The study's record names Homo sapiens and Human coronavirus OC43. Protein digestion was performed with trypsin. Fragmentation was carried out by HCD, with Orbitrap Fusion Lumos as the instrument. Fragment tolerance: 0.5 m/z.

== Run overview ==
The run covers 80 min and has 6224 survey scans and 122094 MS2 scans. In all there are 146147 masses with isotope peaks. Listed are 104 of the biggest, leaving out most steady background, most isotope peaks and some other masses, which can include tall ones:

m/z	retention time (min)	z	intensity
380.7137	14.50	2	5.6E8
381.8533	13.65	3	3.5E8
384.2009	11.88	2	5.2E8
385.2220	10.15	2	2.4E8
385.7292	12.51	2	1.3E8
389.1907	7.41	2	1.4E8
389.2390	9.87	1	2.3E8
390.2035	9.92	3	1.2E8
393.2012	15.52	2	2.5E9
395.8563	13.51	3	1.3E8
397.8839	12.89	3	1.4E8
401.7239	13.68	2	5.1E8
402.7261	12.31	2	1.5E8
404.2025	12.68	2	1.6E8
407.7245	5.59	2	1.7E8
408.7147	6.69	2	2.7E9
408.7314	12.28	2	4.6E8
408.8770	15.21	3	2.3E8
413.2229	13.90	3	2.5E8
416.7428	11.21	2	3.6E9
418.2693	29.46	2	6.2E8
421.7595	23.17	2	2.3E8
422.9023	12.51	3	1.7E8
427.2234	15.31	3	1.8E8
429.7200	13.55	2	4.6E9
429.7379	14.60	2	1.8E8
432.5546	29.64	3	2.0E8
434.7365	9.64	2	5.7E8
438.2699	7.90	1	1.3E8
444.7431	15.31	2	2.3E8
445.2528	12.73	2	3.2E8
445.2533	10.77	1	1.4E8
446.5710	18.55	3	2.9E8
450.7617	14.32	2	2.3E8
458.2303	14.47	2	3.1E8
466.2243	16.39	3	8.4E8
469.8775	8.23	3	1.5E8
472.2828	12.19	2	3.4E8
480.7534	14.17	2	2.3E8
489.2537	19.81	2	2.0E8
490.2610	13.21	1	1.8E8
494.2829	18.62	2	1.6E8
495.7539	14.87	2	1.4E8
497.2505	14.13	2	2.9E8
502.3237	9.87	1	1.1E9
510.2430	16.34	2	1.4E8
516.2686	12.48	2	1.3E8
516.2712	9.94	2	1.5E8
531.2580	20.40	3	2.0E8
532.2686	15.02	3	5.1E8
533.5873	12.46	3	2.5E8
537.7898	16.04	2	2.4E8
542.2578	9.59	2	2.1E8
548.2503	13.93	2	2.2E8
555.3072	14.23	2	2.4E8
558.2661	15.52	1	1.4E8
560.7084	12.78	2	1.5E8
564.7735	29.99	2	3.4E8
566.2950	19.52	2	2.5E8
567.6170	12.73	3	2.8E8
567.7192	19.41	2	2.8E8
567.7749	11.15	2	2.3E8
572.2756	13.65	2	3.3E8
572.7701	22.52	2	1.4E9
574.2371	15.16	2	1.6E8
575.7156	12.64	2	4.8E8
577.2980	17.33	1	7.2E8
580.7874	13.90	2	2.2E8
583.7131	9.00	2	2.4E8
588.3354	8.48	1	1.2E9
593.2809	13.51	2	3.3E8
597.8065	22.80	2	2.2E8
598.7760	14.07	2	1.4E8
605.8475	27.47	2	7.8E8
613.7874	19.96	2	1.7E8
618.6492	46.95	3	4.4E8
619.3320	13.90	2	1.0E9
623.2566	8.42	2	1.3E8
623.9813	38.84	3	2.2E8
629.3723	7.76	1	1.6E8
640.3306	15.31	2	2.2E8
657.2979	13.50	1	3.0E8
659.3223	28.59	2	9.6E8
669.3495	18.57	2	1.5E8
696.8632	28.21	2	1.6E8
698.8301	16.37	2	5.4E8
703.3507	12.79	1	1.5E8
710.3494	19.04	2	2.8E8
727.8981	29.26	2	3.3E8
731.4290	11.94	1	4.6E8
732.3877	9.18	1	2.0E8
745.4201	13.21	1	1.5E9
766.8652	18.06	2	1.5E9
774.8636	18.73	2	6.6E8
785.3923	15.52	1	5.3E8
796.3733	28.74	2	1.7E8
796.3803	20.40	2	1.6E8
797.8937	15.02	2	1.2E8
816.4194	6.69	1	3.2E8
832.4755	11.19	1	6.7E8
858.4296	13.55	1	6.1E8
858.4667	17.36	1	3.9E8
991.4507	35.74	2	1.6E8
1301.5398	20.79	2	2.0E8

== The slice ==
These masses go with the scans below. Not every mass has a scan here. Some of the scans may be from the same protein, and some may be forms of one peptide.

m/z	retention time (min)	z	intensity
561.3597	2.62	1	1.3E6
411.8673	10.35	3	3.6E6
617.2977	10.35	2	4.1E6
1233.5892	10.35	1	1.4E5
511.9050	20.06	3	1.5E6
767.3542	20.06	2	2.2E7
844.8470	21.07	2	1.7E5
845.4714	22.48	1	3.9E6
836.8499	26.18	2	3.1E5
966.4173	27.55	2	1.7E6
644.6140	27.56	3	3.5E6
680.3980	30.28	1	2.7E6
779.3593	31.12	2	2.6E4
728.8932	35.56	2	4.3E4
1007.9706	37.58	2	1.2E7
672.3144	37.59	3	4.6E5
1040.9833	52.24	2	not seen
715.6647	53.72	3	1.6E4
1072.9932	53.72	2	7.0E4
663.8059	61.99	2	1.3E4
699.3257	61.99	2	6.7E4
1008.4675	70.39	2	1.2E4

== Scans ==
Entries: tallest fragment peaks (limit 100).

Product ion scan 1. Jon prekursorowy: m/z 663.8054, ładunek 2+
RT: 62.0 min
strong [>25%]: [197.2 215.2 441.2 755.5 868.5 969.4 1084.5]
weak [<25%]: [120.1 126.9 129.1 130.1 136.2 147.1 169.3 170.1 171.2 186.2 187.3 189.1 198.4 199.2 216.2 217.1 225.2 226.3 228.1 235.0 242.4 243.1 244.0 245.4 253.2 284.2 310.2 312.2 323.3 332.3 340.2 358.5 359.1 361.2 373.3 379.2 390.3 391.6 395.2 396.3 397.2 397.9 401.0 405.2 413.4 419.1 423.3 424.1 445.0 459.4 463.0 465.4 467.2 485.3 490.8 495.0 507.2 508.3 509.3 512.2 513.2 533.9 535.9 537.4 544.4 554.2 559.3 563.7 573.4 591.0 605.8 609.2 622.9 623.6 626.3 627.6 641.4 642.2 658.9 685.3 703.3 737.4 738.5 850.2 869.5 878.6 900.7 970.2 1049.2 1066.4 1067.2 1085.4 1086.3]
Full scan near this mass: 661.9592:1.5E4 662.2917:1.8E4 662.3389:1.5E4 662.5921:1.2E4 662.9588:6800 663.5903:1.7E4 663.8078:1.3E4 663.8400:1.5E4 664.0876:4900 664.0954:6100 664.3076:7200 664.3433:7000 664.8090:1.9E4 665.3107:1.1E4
Fragment assignments: 147.1: y1; 310.2: y2; 397.2: y3; 512.2: y4; 641.4: y5; 755.5: y6; 868.5: y7; 969.4: y8; 1084.5: y9; 243.1: b2; 129.1: y1-H2O; 379.2: y3-H2O; 1066.4: y9-H2O; 225.2: b2-H2O; 340.2: b3-H2O; 441.2: b4-H2O; 554.2: b5-H2O; 215.2: a2; 513.2: y4 iso1; 642.2: y5 iso1; 869.5: y7 iso1; 1085.4: y9 iso1
Best hit: ELDTLNEDSYK, secure

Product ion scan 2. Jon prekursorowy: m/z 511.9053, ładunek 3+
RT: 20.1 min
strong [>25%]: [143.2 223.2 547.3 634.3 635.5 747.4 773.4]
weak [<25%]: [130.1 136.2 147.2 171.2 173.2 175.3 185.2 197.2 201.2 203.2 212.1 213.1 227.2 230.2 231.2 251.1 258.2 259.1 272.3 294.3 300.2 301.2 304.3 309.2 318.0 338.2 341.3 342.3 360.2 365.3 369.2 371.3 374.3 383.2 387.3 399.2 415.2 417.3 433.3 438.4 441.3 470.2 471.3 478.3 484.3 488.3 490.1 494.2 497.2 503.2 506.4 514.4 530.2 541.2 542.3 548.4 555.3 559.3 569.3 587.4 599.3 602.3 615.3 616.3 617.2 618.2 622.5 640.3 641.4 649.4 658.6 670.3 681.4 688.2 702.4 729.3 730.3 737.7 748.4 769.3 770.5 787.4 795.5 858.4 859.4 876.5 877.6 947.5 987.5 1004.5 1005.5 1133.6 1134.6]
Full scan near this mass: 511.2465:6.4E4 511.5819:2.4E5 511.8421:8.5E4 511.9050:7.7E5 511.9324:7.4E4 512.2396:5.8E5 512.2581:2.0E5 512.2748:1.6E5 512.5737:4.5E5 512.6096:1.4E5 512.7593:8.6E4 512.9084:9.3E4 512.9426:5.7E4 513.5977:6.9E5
Fragment assignments: 175.3: y1; 304.3: y2; 433.3: y3; 547.3: y4; 634.3: y5; 747.4: y6; 876.5: y7; 947.5: y8; 1004.5: y9; 503.2: y9²⁺; 1133.6: y10; 171.2: b2; 272.3: b3; 201.2: b4²⁺; 530.2: b5; 587.4: b6; 787.4: b8; 415.2: y3-H2O; 617.2: y5-NH3; 640.3: b7-H2O; 641.4: b7-NH3; 143.2: a2; 548.4: y4 iso1; 618.2: y5-NH3 iso1; 635.5: y5 iso1; 748.4: y6 iso1; 877.6: y7 iso1; 1005.5: y9 iso1; 1134.6: y10 iso1
Best hit: AVTEQ(+0.98)GAELSNEER, probable

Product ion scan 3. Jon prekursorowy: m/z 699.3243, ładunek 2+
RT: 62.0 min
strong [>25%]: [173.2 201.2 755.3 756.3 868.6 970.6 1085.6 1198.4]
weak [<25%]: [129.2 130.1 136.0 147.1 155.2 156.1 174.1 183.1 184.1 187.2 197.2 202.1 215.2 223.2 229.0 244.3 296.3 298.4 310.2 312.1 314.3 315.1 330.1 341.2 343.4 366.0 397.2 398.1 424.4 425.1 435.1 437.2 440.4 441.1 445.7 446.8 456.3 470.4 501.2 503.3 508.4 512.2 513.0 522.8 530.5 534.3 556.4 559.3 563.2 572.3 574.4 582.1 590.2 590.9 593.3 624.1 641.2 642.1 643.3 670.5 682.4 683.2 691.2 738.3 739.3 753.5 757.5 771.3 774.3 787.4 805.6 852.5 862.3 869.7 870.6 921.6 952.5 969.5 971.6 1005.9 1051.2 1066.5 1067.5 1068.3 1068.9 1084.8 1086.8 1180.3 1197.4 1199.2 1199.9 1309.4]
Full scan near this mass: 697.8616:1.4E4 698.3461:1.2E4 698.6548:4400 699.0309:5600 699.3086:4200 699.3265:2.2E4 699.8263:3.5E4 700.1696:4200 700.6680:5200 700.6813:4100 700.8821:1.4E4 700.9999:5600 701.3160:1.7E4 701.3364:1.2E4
Against scan 1, this peptide measures about 71.04 Da heavier. The two peak together, so the shorter may have broken off the longer in the ion source. Recurring here: scan 1's y1, y2, y3, y5, y6, y7, y8 and y9. Shifted by that mass: that scan's b2 to 314.3 (b3 here).
Fragment assignments: 147.1: y1; 310.2: y2; 397.2: y3; 641.2: y5; 755.3: y6; 868.6: y7; 969.5: y8; 1084.8: y9; 201.2: b2; 314.3: b3; 530.5: b5; 129.2: y1-H2O; 738.3: y6-NH3; 952.5: y8-NH3; 1066.5: y9-H2O; 1067.5: y9-NH3; 183.1: b2-H2O; 296.3: b3-H2O; 739.3: b7-H2O; 173.2: a2; 512.2: y4 or b5-H2O; 869.7: y7 iso1; 1068.3: y9-NH3 iso1
Best hit: AELDTLNEDSYK, secure

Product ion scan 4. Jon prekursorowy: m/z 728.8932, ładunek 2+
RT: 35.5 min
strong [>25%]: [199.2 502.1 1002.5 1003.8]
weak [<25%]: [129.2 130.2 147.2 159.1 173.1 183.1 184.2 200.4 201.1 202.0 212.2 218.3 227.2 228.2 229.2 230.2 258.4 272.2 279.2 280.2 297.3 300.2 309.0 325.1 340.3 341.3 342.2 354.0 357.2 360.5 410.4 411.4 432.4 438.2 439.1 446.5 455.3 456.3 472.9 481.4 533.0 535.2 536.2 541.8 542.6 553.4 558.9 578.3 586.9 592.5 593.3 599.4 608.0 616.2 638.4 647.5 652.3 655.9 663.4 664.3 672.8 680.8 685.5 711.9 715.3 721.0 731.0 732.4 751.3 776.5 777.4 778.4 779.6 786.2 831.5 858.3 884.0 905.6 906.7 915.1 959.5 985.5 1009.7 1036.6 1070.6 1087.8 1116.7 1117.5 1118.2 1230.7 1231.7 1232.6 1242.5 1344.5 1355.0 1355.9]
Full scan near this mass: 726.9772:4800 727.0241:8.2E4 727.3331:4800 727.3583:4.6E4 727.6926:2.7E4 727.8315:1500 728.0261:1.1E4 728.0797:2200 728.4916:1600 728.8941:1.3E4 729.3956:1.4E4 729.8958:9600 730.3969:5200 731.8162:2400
Fragment assignments: 147.2: y1; 218.3: y2; 432.4: y4; 592.5: y5; 776.5: y7; 905.6: y8; 1002.5: y9; 502.1: y9²⁺; 1116.7: y10; 1230.7: y11; 227.2: b2; 341.3: b3; 455.3: b4; 129.2: y1-H2O; 130.2: y1-NH3; 201.1: y2-NH3; 664.3: b6-NH3; 199.2: a2; 663.4: y6 or b6-H2O
Best hit: ILNNPELAC(+57.02)TLAK, secure

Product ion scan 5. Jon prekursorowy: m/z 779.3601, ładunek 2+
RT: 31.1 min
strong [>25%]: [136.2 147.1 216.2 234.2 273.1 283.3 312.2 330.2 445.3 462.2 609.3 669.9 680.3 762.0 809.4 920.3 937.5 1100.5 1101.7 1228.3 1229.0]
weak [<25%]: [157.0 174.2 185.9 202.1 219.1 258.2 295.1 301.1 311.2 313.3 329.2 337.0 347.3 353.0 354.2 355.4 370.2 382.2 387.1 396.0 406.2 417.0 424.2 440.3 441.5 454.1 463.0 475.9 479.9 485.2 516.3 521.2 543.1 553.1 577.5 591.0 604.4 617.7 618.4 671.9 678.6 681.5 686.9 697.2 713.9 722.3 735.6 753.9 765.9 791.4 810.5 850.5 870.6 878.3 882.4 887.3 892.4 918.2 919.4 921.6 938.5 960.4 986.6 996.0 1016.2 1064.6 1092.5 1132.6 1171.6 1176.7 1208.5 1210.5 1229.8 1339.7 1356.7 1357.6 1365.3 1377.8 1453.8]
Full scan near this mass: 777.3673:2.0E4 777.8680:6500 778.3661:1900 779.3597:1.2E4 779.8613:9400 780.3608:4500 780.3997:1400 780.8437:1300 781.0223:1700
Fragment assignments: 147.1: y1; 234.2: y2; 347.3: y3; 462.2: y4; 609.3: y5; 680.3: y6; 809.4: y7; 937.5: y8; 1100.5: y9; 1171.6: y10; 1228.3: y11; 1356.7: y12; 202.1: b2; 330.2: b3; 387.1: b4; 878.3: b8; 216.2: y2-H2O; 445.3: y4-NH3; 791.4: y7-H2O; 919.4: y8-H2O; 1210.5: y11-H2O; 312.2: b3-H2O; 370.2: b4-NH3; 440.3: b5-H2O; 604.4: b6-NH3; 174.2: a2; 136.2: imm(Y); 463.0: y4 iso1; 810.5: y7 iso1; 938.5: y8 iso1; 1101.7: y9 iso1; 1357.6: y12 iso1
Best hit: NSQGAYQEAFDISK, secure

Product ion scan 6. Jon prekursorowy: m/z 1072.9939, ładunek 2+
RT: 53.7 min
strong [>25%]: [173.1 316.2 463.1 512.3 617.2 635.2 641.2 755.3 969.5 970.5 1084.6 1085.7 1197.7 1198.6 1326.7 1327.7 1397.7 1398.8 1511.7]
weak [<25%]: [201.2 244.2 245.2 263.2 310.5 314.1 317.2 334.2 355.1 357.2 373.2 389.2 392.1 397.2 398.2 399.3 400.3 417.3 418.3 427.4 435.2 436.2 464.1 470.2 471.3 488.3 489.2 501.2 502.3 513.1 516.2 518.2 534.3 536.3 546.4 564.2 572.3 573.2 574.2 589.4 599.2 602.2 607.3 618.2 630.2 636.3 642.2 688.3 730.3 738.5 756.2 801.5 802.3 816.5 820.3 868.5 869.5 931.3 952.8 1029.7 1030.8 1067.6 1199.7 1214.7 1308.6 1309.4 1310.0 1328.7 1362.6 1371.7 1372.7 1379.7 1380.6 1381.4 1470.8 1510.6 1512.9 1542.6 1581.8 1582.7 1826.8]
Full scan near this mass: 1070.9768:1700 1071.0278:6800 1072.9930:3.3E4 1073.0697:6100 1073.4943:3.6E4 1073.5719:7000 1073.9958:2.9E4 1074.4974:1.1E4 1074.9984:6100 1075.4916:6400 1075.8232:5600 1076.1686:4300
Compared with scan 3, this peptide measures about 747.34 Da heavier. Shared peaks include that scan's y3, y5, y6, y7, y8 and y9.
Fragment assignments: 397.2: y3; 512.3: y4; 641.2: y5; 755.3: y6; 868.5: y7; 969.5: y8; 1084.6: y9; 1197.7: y10; 1326.7: y11; 1397.7: y12; 1510.6: y13; 1581.8: y14; 173.1: b2; 435.2: b4; 564.2: b5; 635.2: b6; 1308.6: y11-H2O; 1379.7: y12-H2O; 1380.6: y12-NH3; 417.3: b4-H2O; 617.2: b6-H2O; 730.3: b7-H2O; 801.5: b8-H2O; 1372.7: b13-H2O; 536.3: a5; 607.3: a6; 513.1: y4 iso1; 642.2: y5 iso1; 869.5: y7 iso1
Best hit: TAFDEAIAELDTLNEDSYK, secure

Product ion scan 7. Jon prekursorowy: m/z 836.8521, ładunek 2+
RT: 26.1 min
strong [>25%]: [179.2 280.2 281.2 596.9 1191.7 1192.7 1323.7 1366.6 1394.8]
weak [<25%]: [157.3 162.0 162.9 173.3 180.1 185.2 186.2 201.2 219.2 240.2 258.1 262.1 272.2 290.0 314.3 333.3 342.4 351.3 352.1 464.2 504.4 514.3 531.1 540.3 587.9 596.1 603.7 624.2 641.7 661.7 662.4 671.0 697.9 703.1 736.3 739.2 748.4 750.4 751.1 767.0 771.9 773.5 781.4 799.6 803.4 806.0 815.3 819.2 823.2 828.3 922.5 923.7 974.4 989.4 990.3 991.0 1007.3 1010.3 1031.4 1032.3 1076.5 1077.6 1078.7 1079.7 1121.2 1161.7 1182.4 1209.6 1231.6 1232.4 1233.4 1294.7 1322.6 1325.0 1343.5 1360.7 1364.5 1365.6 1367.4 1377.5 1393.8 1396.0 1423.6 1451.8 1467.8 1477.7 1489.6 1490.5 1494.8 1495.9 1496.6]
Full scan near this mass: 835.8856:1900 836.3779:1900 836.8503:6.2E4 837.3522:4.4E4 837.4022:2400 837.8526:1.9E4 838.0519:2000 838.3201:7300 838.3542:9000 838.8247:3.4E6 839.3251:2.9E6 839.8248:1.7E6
Fragment assignments: 179.2: y1; 280.2: y2; 351.3: y3; 1031.4: y8; 1231.6: y10; 185.2: b2; 314.3: b3; 1076.5: b9; 1191.7: b10; 1322.6: b11; 1393.8: b12; 1494.8: b13; 262.1: y2-H2O; 333.3: y3-H2O; 464.2: y4-H2O; 781.4: b7-NH3; 1477.7: b13-NH3; 157.3: a2; 1294.7: a11; 1365.6: a12; 828.3: parent-H2O²⁺; 1077.6: b9 iso1; 1232.4: y10 iso1
Best hit: LAEQAERYDDMATC(+57.02), secure

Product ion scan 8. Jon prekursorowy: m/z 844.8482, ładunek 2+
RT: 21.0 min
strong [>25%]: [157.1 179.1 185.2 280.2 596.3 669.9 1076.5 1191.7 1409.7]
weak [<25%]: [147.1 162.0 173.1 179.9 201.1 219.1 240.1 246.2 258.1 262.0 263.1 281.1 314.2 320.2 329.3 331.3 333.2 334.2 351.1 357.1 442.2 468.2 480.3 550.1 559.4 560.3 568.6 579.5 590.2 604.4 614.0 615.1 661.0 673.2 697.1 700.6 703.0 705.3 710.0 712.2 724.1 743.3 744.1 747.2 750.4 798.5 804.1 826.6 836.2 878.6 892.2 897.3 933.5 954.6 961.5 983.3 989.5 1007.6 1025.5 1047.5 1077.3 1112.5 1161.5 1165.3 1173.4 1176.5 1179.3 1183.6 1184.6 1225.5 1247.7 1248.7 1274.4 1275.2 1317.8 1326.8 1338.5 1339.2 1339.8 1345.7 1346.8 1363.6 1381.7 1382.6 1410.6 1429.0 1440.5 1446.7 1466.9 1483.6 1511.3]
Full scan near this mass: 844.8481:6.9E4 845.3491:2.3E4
Against scan 7, the neutral mass is about 15.99 Da heavier. Recurring here: scan 7's b2, b3, b9, b10, y1, y2 and y3. Shifted by that mass: scan 7's b11 to 1338.5, b12 to 1409.7, y8 to 1047.5.
Fragment assignments: 179.1: y1; 280.2: y2; 351.1: y3; 1047.5: y8; 1176.5: y9; 185.2: b2; 314.2: b3; 442.2: b4; 798.5: b7; 961.5: b8; 1076.5: b9; 1191.7: b10; 1338.5: b11; 669.9: b11²⁺; 1409.7: b12; 162.0: y1-NH3; 333.2: y3-H2O; 480.3: y4-H2O; 157.1: a2; 933.5: a8; 1381.7: a12; 596.3: b10²⁺ or y5-NH3; 836.2: parent-H2O²⁺; 1077.3: b9 iso1; 1410.6: b12 iso1
Best hit: LAEQAERYDDM(+15.99)ATC(+57.02), secure

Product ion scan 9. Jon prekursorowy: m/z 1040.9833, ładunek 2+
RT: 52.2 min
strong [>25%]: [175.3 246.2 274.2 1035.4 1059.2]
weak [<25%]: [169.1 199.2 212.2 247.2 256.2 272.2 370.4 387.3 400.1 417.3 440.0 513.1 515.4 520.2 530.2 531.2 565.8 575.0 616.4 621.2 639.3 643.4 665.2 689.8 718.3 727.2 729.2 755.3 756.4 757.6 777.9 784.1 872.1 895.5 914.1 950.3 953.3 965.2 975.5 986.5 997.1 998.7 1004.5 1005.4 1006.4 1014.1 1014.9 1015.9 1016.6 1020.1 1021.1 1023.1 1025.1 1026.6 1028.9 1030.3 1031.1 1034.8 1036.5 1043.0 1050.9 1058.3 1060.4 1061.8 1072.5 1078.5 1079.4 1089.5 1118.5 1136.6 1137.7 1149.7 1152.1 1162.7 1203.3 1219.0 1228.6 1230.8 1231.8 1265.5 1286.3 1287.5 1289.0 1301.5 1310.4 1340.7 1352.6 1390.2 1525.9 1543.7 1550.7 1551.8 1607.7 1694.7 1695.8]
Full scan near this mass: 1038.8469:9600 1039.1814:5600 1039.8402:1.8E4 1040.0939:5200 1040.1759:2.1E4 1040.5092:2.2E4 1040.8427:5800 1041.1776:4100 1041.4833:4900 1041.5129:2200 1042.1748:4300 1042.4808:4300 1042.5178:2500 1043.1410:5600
Fragment assignments: 175.3: y1; 718.3: y5; 1136.6: y9; 1265.5: y10; 1352.6: y11; 1550.7: y13; 1607.7: y14; 1694.7: y15; 274.2: b2; 387.3: b3; 272.2: y2-H2O; 515.4: y4-NH3; 256.2: b2-H2O; 246.2: a2; 1137.7: y9 iso1; 1551.8: y13 iso1; 1695.8: y15 iso1
Best hit: C(+57.02)LLSGPTSEGLM(+15.99)TWELDR, secure

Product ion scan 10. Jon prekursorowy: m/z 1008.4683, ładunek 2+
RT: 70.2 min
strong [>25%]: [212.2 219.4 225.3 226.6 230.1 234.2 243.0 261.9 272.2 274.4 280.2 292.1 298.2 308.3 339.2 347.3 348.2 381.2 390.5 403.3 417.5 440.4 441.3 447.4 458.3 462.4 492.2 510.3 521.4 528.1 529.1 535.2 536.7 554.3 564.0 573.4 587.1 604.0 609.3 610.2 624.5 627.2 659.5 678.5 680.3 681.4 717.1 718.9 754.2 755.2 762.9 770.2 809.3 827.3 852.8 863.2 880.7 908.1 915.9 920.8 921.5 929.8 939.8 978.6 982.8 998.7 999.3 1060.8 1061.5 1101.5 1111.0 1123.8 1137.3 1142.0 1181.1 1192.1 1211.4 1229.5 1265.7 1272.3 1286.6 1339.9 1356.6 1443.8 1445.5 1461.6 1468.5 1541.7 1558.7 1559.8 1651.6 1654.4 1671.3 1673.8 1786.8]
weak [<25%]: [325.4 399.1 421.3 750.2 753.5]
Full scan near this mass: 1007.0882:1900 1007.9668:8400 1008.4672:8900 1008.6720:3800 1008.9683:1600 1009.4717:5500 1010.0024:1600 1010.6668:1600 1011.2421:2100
Compared with scan 5, the neutral mass is about 458.22 Da heavier. Shared peaks include that scan's y2, y3, y4, y5, y6 and y7. Moved by the same mass: scan 5's y9 to 1558.7 (y14 here).
Fragment assignments: 234.2: y2; 347.3: y3; 462.4: y4; 609.3: y5; 680.3: y6; 809.3: y7; 1101.5: y9; 1229.5: y11; 1558.7: y14; 1673.8: y15; 1786.8: y16; 230.1: b2; 458.3: b4; 440.4: b4-H2O; 554.3: b5-H2O; 827.3: b8-NH3; 999.3: parent-H2O²⁺; 610.2: y5 iso1
Best hit: QTIDNSQGAYQ(+0.98)EAFDISK, uncertain; QTIDNSQGAYQEAFDISK picked at isotope +1, uncertain

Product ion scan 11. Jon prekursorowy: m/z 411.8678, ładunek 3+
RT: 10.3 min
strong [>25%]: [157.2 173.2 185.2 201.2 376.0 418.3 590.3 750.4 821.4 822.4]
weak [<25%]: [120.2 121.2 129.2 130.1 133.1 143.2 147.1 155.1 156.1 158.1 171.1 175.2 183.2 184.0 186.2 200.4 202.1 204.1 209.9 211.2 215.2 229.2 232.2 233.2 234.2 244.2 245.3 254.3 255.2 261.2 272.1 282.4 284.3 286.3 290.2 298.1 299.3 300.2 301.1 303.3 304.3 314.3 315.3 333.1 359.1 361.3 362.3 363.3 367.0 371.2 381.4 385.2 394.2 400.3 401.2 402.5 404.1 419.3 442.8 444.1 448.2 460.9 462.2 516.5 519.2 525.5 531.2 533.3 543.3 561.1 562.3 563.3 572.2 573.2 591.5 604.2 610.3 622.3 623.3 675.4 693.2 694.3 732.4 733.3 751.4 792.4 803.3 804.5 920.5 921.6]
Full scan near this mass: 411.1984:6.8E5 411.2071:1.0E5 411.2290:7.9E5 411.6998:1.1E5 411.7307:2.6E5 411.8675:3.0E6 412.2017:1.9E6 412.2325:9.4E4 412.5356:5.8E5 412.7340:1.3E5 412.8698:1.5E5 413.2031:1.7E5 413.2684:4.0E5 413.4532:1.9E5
Fragment assignments: 147.1: y1; 303.3: y2; 418.3: y3; 533.3: y4; 590.3: y5; 750.4: y6; 376.0: y6²⁺; 821.4: y7; 920.5: y8; 460.9: y8²⁺; 525.5: y9²⁺; 561.1: y10²⁺; 185.2: b2; 314.3: b3; 129.2: y1-H2O; 516.5: y9-H2O²⁺; 157.2: a2; 419.3: y3 iso1; 591.5: y5 iso1; 751.4: y6 iso1; 822.4: y7 iso1; 921.6: y8 iso1
Best hit: LAEVAC(+57.02)GDDRK, secure

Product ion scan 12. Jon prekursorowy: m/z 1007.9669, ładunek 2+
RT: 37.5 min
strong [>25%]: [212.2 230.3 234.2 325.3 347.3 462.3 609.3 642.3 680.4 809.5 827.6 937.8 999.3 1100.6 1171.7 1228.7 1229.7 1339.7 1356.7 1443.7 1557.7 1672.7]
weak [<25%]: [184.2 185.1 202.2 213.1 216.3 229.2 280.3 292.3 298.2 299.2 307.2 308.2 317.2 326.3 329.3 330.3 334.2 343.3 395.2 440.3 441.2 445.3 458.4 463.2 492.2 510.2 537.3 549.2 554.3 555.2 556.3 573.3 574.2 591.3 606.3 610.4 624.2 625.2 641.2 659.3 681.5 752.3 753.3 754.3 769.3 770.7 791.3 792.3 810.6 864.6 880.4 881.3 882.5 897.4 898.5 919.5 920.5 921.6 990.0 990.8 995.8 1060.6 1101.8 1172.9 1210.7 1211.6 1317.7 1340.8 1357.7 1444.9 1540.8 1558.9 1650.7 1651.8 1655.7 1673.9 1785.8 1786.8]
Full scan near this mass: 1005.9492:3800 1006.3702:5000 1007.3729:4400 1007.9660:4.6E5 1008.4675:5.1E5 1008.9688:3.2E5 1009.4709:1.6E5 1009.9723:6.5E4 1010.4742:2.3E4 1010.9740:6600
Against scan 5, the neutral mass is about 457.21 Da heavier. Shared peaks include scan 5's y4, y5, y6, y7, y9, y10, y11 and y12. Moved by the same mass: that scan's b2 to 659.3 (b6 here).
Fragment assignments: 234.2: y2; 347.3: y3; 462.3: y4; 609.3: y5; 680.4: y6; 809.5: y7; 1100.6: y9; 1171.7: y10; 1228.7: y11; 1356.7: y12; 1443.7: y13; 1557.7: y14; 1672.7: y15; 1785.8: y16; 230.3: b2; 343.3: b3; 458.4: b4; 659.3: b6; 216.3: y2-H2O; 329.3: y3-H2O; 445.3: y4-NH3; 591.3: y5-H2O; 919.5: y8-H2O; 920.5: y8-NH3; 1210.7: y11-H2O; 1339.7: y12-NH3; 1540.8: y14-NH3; 212.2: b2-H2O; 325.3: b3-H2O; 440.3: b4-H2O; 554.3: b5-H2O; 555.2: b5-NH3; 642.3: b6-NH3; 769.3: b7-H2O; 827.6: b8-NH3; 897.4: b9-H2O; 898.5: b9-NH3; 1060.6: b10-H2O; 1317.7: b12-H2O; 1650.7: b15-H2O; 202.2: a2; 999.3: parent-H2O²⁺; 463.2: y4 iso1; 556.3: b5-NH3 iso1; 610.4: y5 iso1; 681.5: y6 iso1; 810.6: y7 iso1; 921.6: y8-NH3 iso1; 1101.8: y9 iso1; 1172.9: y10 iso1; 1229.7: y11 iso1; 1340.8: y12-NH3 iso1; 1357.7: y12 iso1; 1444.9: y13 iso1; 1558.9: y14 iso1; 1673.9: y15 iso1; 1786.8: y16 iso1
Best hit: QTIDNSQGAYQEAFDISK, secure

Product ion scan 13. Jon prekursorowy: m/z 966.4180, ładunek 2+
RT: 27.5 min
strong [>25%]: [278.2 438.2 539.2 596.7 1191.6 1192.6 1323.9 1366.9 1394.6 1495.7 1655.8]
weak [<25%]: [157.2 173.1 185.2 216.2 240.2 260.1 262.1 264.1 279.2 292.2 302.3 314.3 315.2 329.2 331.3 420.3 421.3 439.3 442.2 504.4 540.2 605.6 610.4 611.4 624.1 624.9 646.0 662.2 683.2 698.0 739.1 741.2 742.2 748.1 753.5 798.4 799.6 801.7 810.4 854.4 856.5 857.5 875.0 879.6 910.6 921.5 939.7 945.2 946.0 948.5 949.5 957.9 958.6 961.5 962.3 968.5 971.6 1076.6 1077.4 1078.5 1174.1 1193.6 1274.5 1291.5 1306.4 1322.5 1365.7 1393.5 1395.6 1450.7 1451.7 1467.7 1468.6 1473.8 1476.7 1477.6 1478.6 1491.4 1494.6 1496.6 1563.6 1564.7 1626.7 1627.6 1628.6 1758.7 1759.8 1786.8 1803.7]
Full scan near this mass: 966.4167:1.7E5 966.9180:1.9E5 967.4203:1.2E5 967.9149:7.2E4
Relative to scan 7, the neutral mass is about 259.13 Da heavier. Recurring here: that scan's b2, b3, b9, b10, b11 and b13. Moved by the same mass: that scan's y1 to 438.2 (y3 here), y2 to 539.2 (y4 here), y3 to 610.4 (y5 here).
Fragment assignments: 278.2: y2; 438.2: y3; 539.2: y4; 610.4: y5; 856.5: y7; 646.0: y10²⁺; 185.2: b2; 314.3: b3; 442.2: b4; 798.4: b7; 961.5: b8; 1076.6: b9; 1191.6: b10; 596.7: b10²⁺; 1322.5: b11; 1494.6: b13; 748.1: b13²⁺; 260.1: y2-H2O; 420.3: y3-H2O; 421.3: y3-NH3; 1476.7: b13-H2O; 1477.6: b13-NH3; 157.2: a2; 1365.7: a12; 1626.7: a14; 439.3: y3 iso1; 540.2: y4 iso1; 611.4: y5 iso1; 857.5: y7 iso1; 1478.6: b13-NH3 iso1
Best hit: LAEQAERYDDMATC(+57.02)MK, secure

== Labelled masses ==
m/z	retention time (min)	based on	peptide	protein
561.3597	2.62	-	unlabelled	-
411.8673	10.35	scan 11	LAEVAC(+57.02)GDDRK	YWHAQ
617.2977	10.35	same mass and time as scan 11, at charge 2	LAEVAC(+57.02)GDDRK	YWHAQ
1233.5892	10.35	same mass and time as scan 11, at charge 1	LAEVAC(+57.02)GDDRK	YWHAQ
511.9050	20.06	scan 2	AVTEQ(+0.98)GAELSNEER	YWHAQ
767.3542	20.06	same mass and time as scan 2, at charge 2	AVTEQ(+0.98)GAELSNEER	YWHAQ
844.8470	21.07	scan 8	LAEQAERYDDM(+15.99)ATC(+57.02)	YWHAQ
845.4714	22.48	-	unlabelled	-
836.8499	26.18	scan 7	LAEQAERYDDMATC(+57.02)	YWHAQ
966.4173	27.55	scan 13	LAEQAERYDDMATC(+57.02)MK	YWHAQ
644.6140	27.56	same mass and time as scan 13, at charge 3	LAEQAERYDDMATC(+57.02)MK	YWHAQ
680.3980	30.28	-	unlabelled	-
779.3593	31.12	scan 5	NSQGAYQEAFDISK	YWHAQ
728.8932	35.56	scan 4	ILNNPELAC(+57.02)TLAK	YWHAQ
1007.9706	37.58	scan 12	QTIDNSQGAYQEAFDISK	YWHAQ
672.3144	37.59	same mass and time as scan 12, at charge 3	QTIDNSQGAYQEAFDISK	YWHAQ
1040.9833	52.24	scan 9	C(+57.02)LLSGPTSEGLM(+15.99)TWELDR	PIGS
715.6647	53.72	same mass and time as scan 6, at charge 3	TAFDEAIAELDTLNEDSYK	YWHAQ
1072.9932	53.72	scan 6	TAFDEAIAELDTLNEDSYK	YWHAQ
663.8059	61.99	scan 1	ELDTLNEDSYK	YWHAQ (or a close relative)
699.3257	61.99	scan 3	AELDTLNEDSYK	YWHAQ (or a close relative)
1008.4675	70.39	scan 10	QTIDNSQGAYQ(+0.98)EAFDISK (uncertain)	YWHAQ

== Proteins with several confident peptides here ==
- Scans 1, 2, 3, 4, 5, 6, 7, 8, 10, 11, 12 and 13: 10 peptides of 14-3-3 protein theta (YWHAQ, P27348). These scans cover residues 12-41, 129-157 and 181-212 of its 245 residues. 2 of the peptides could also come from a close relative.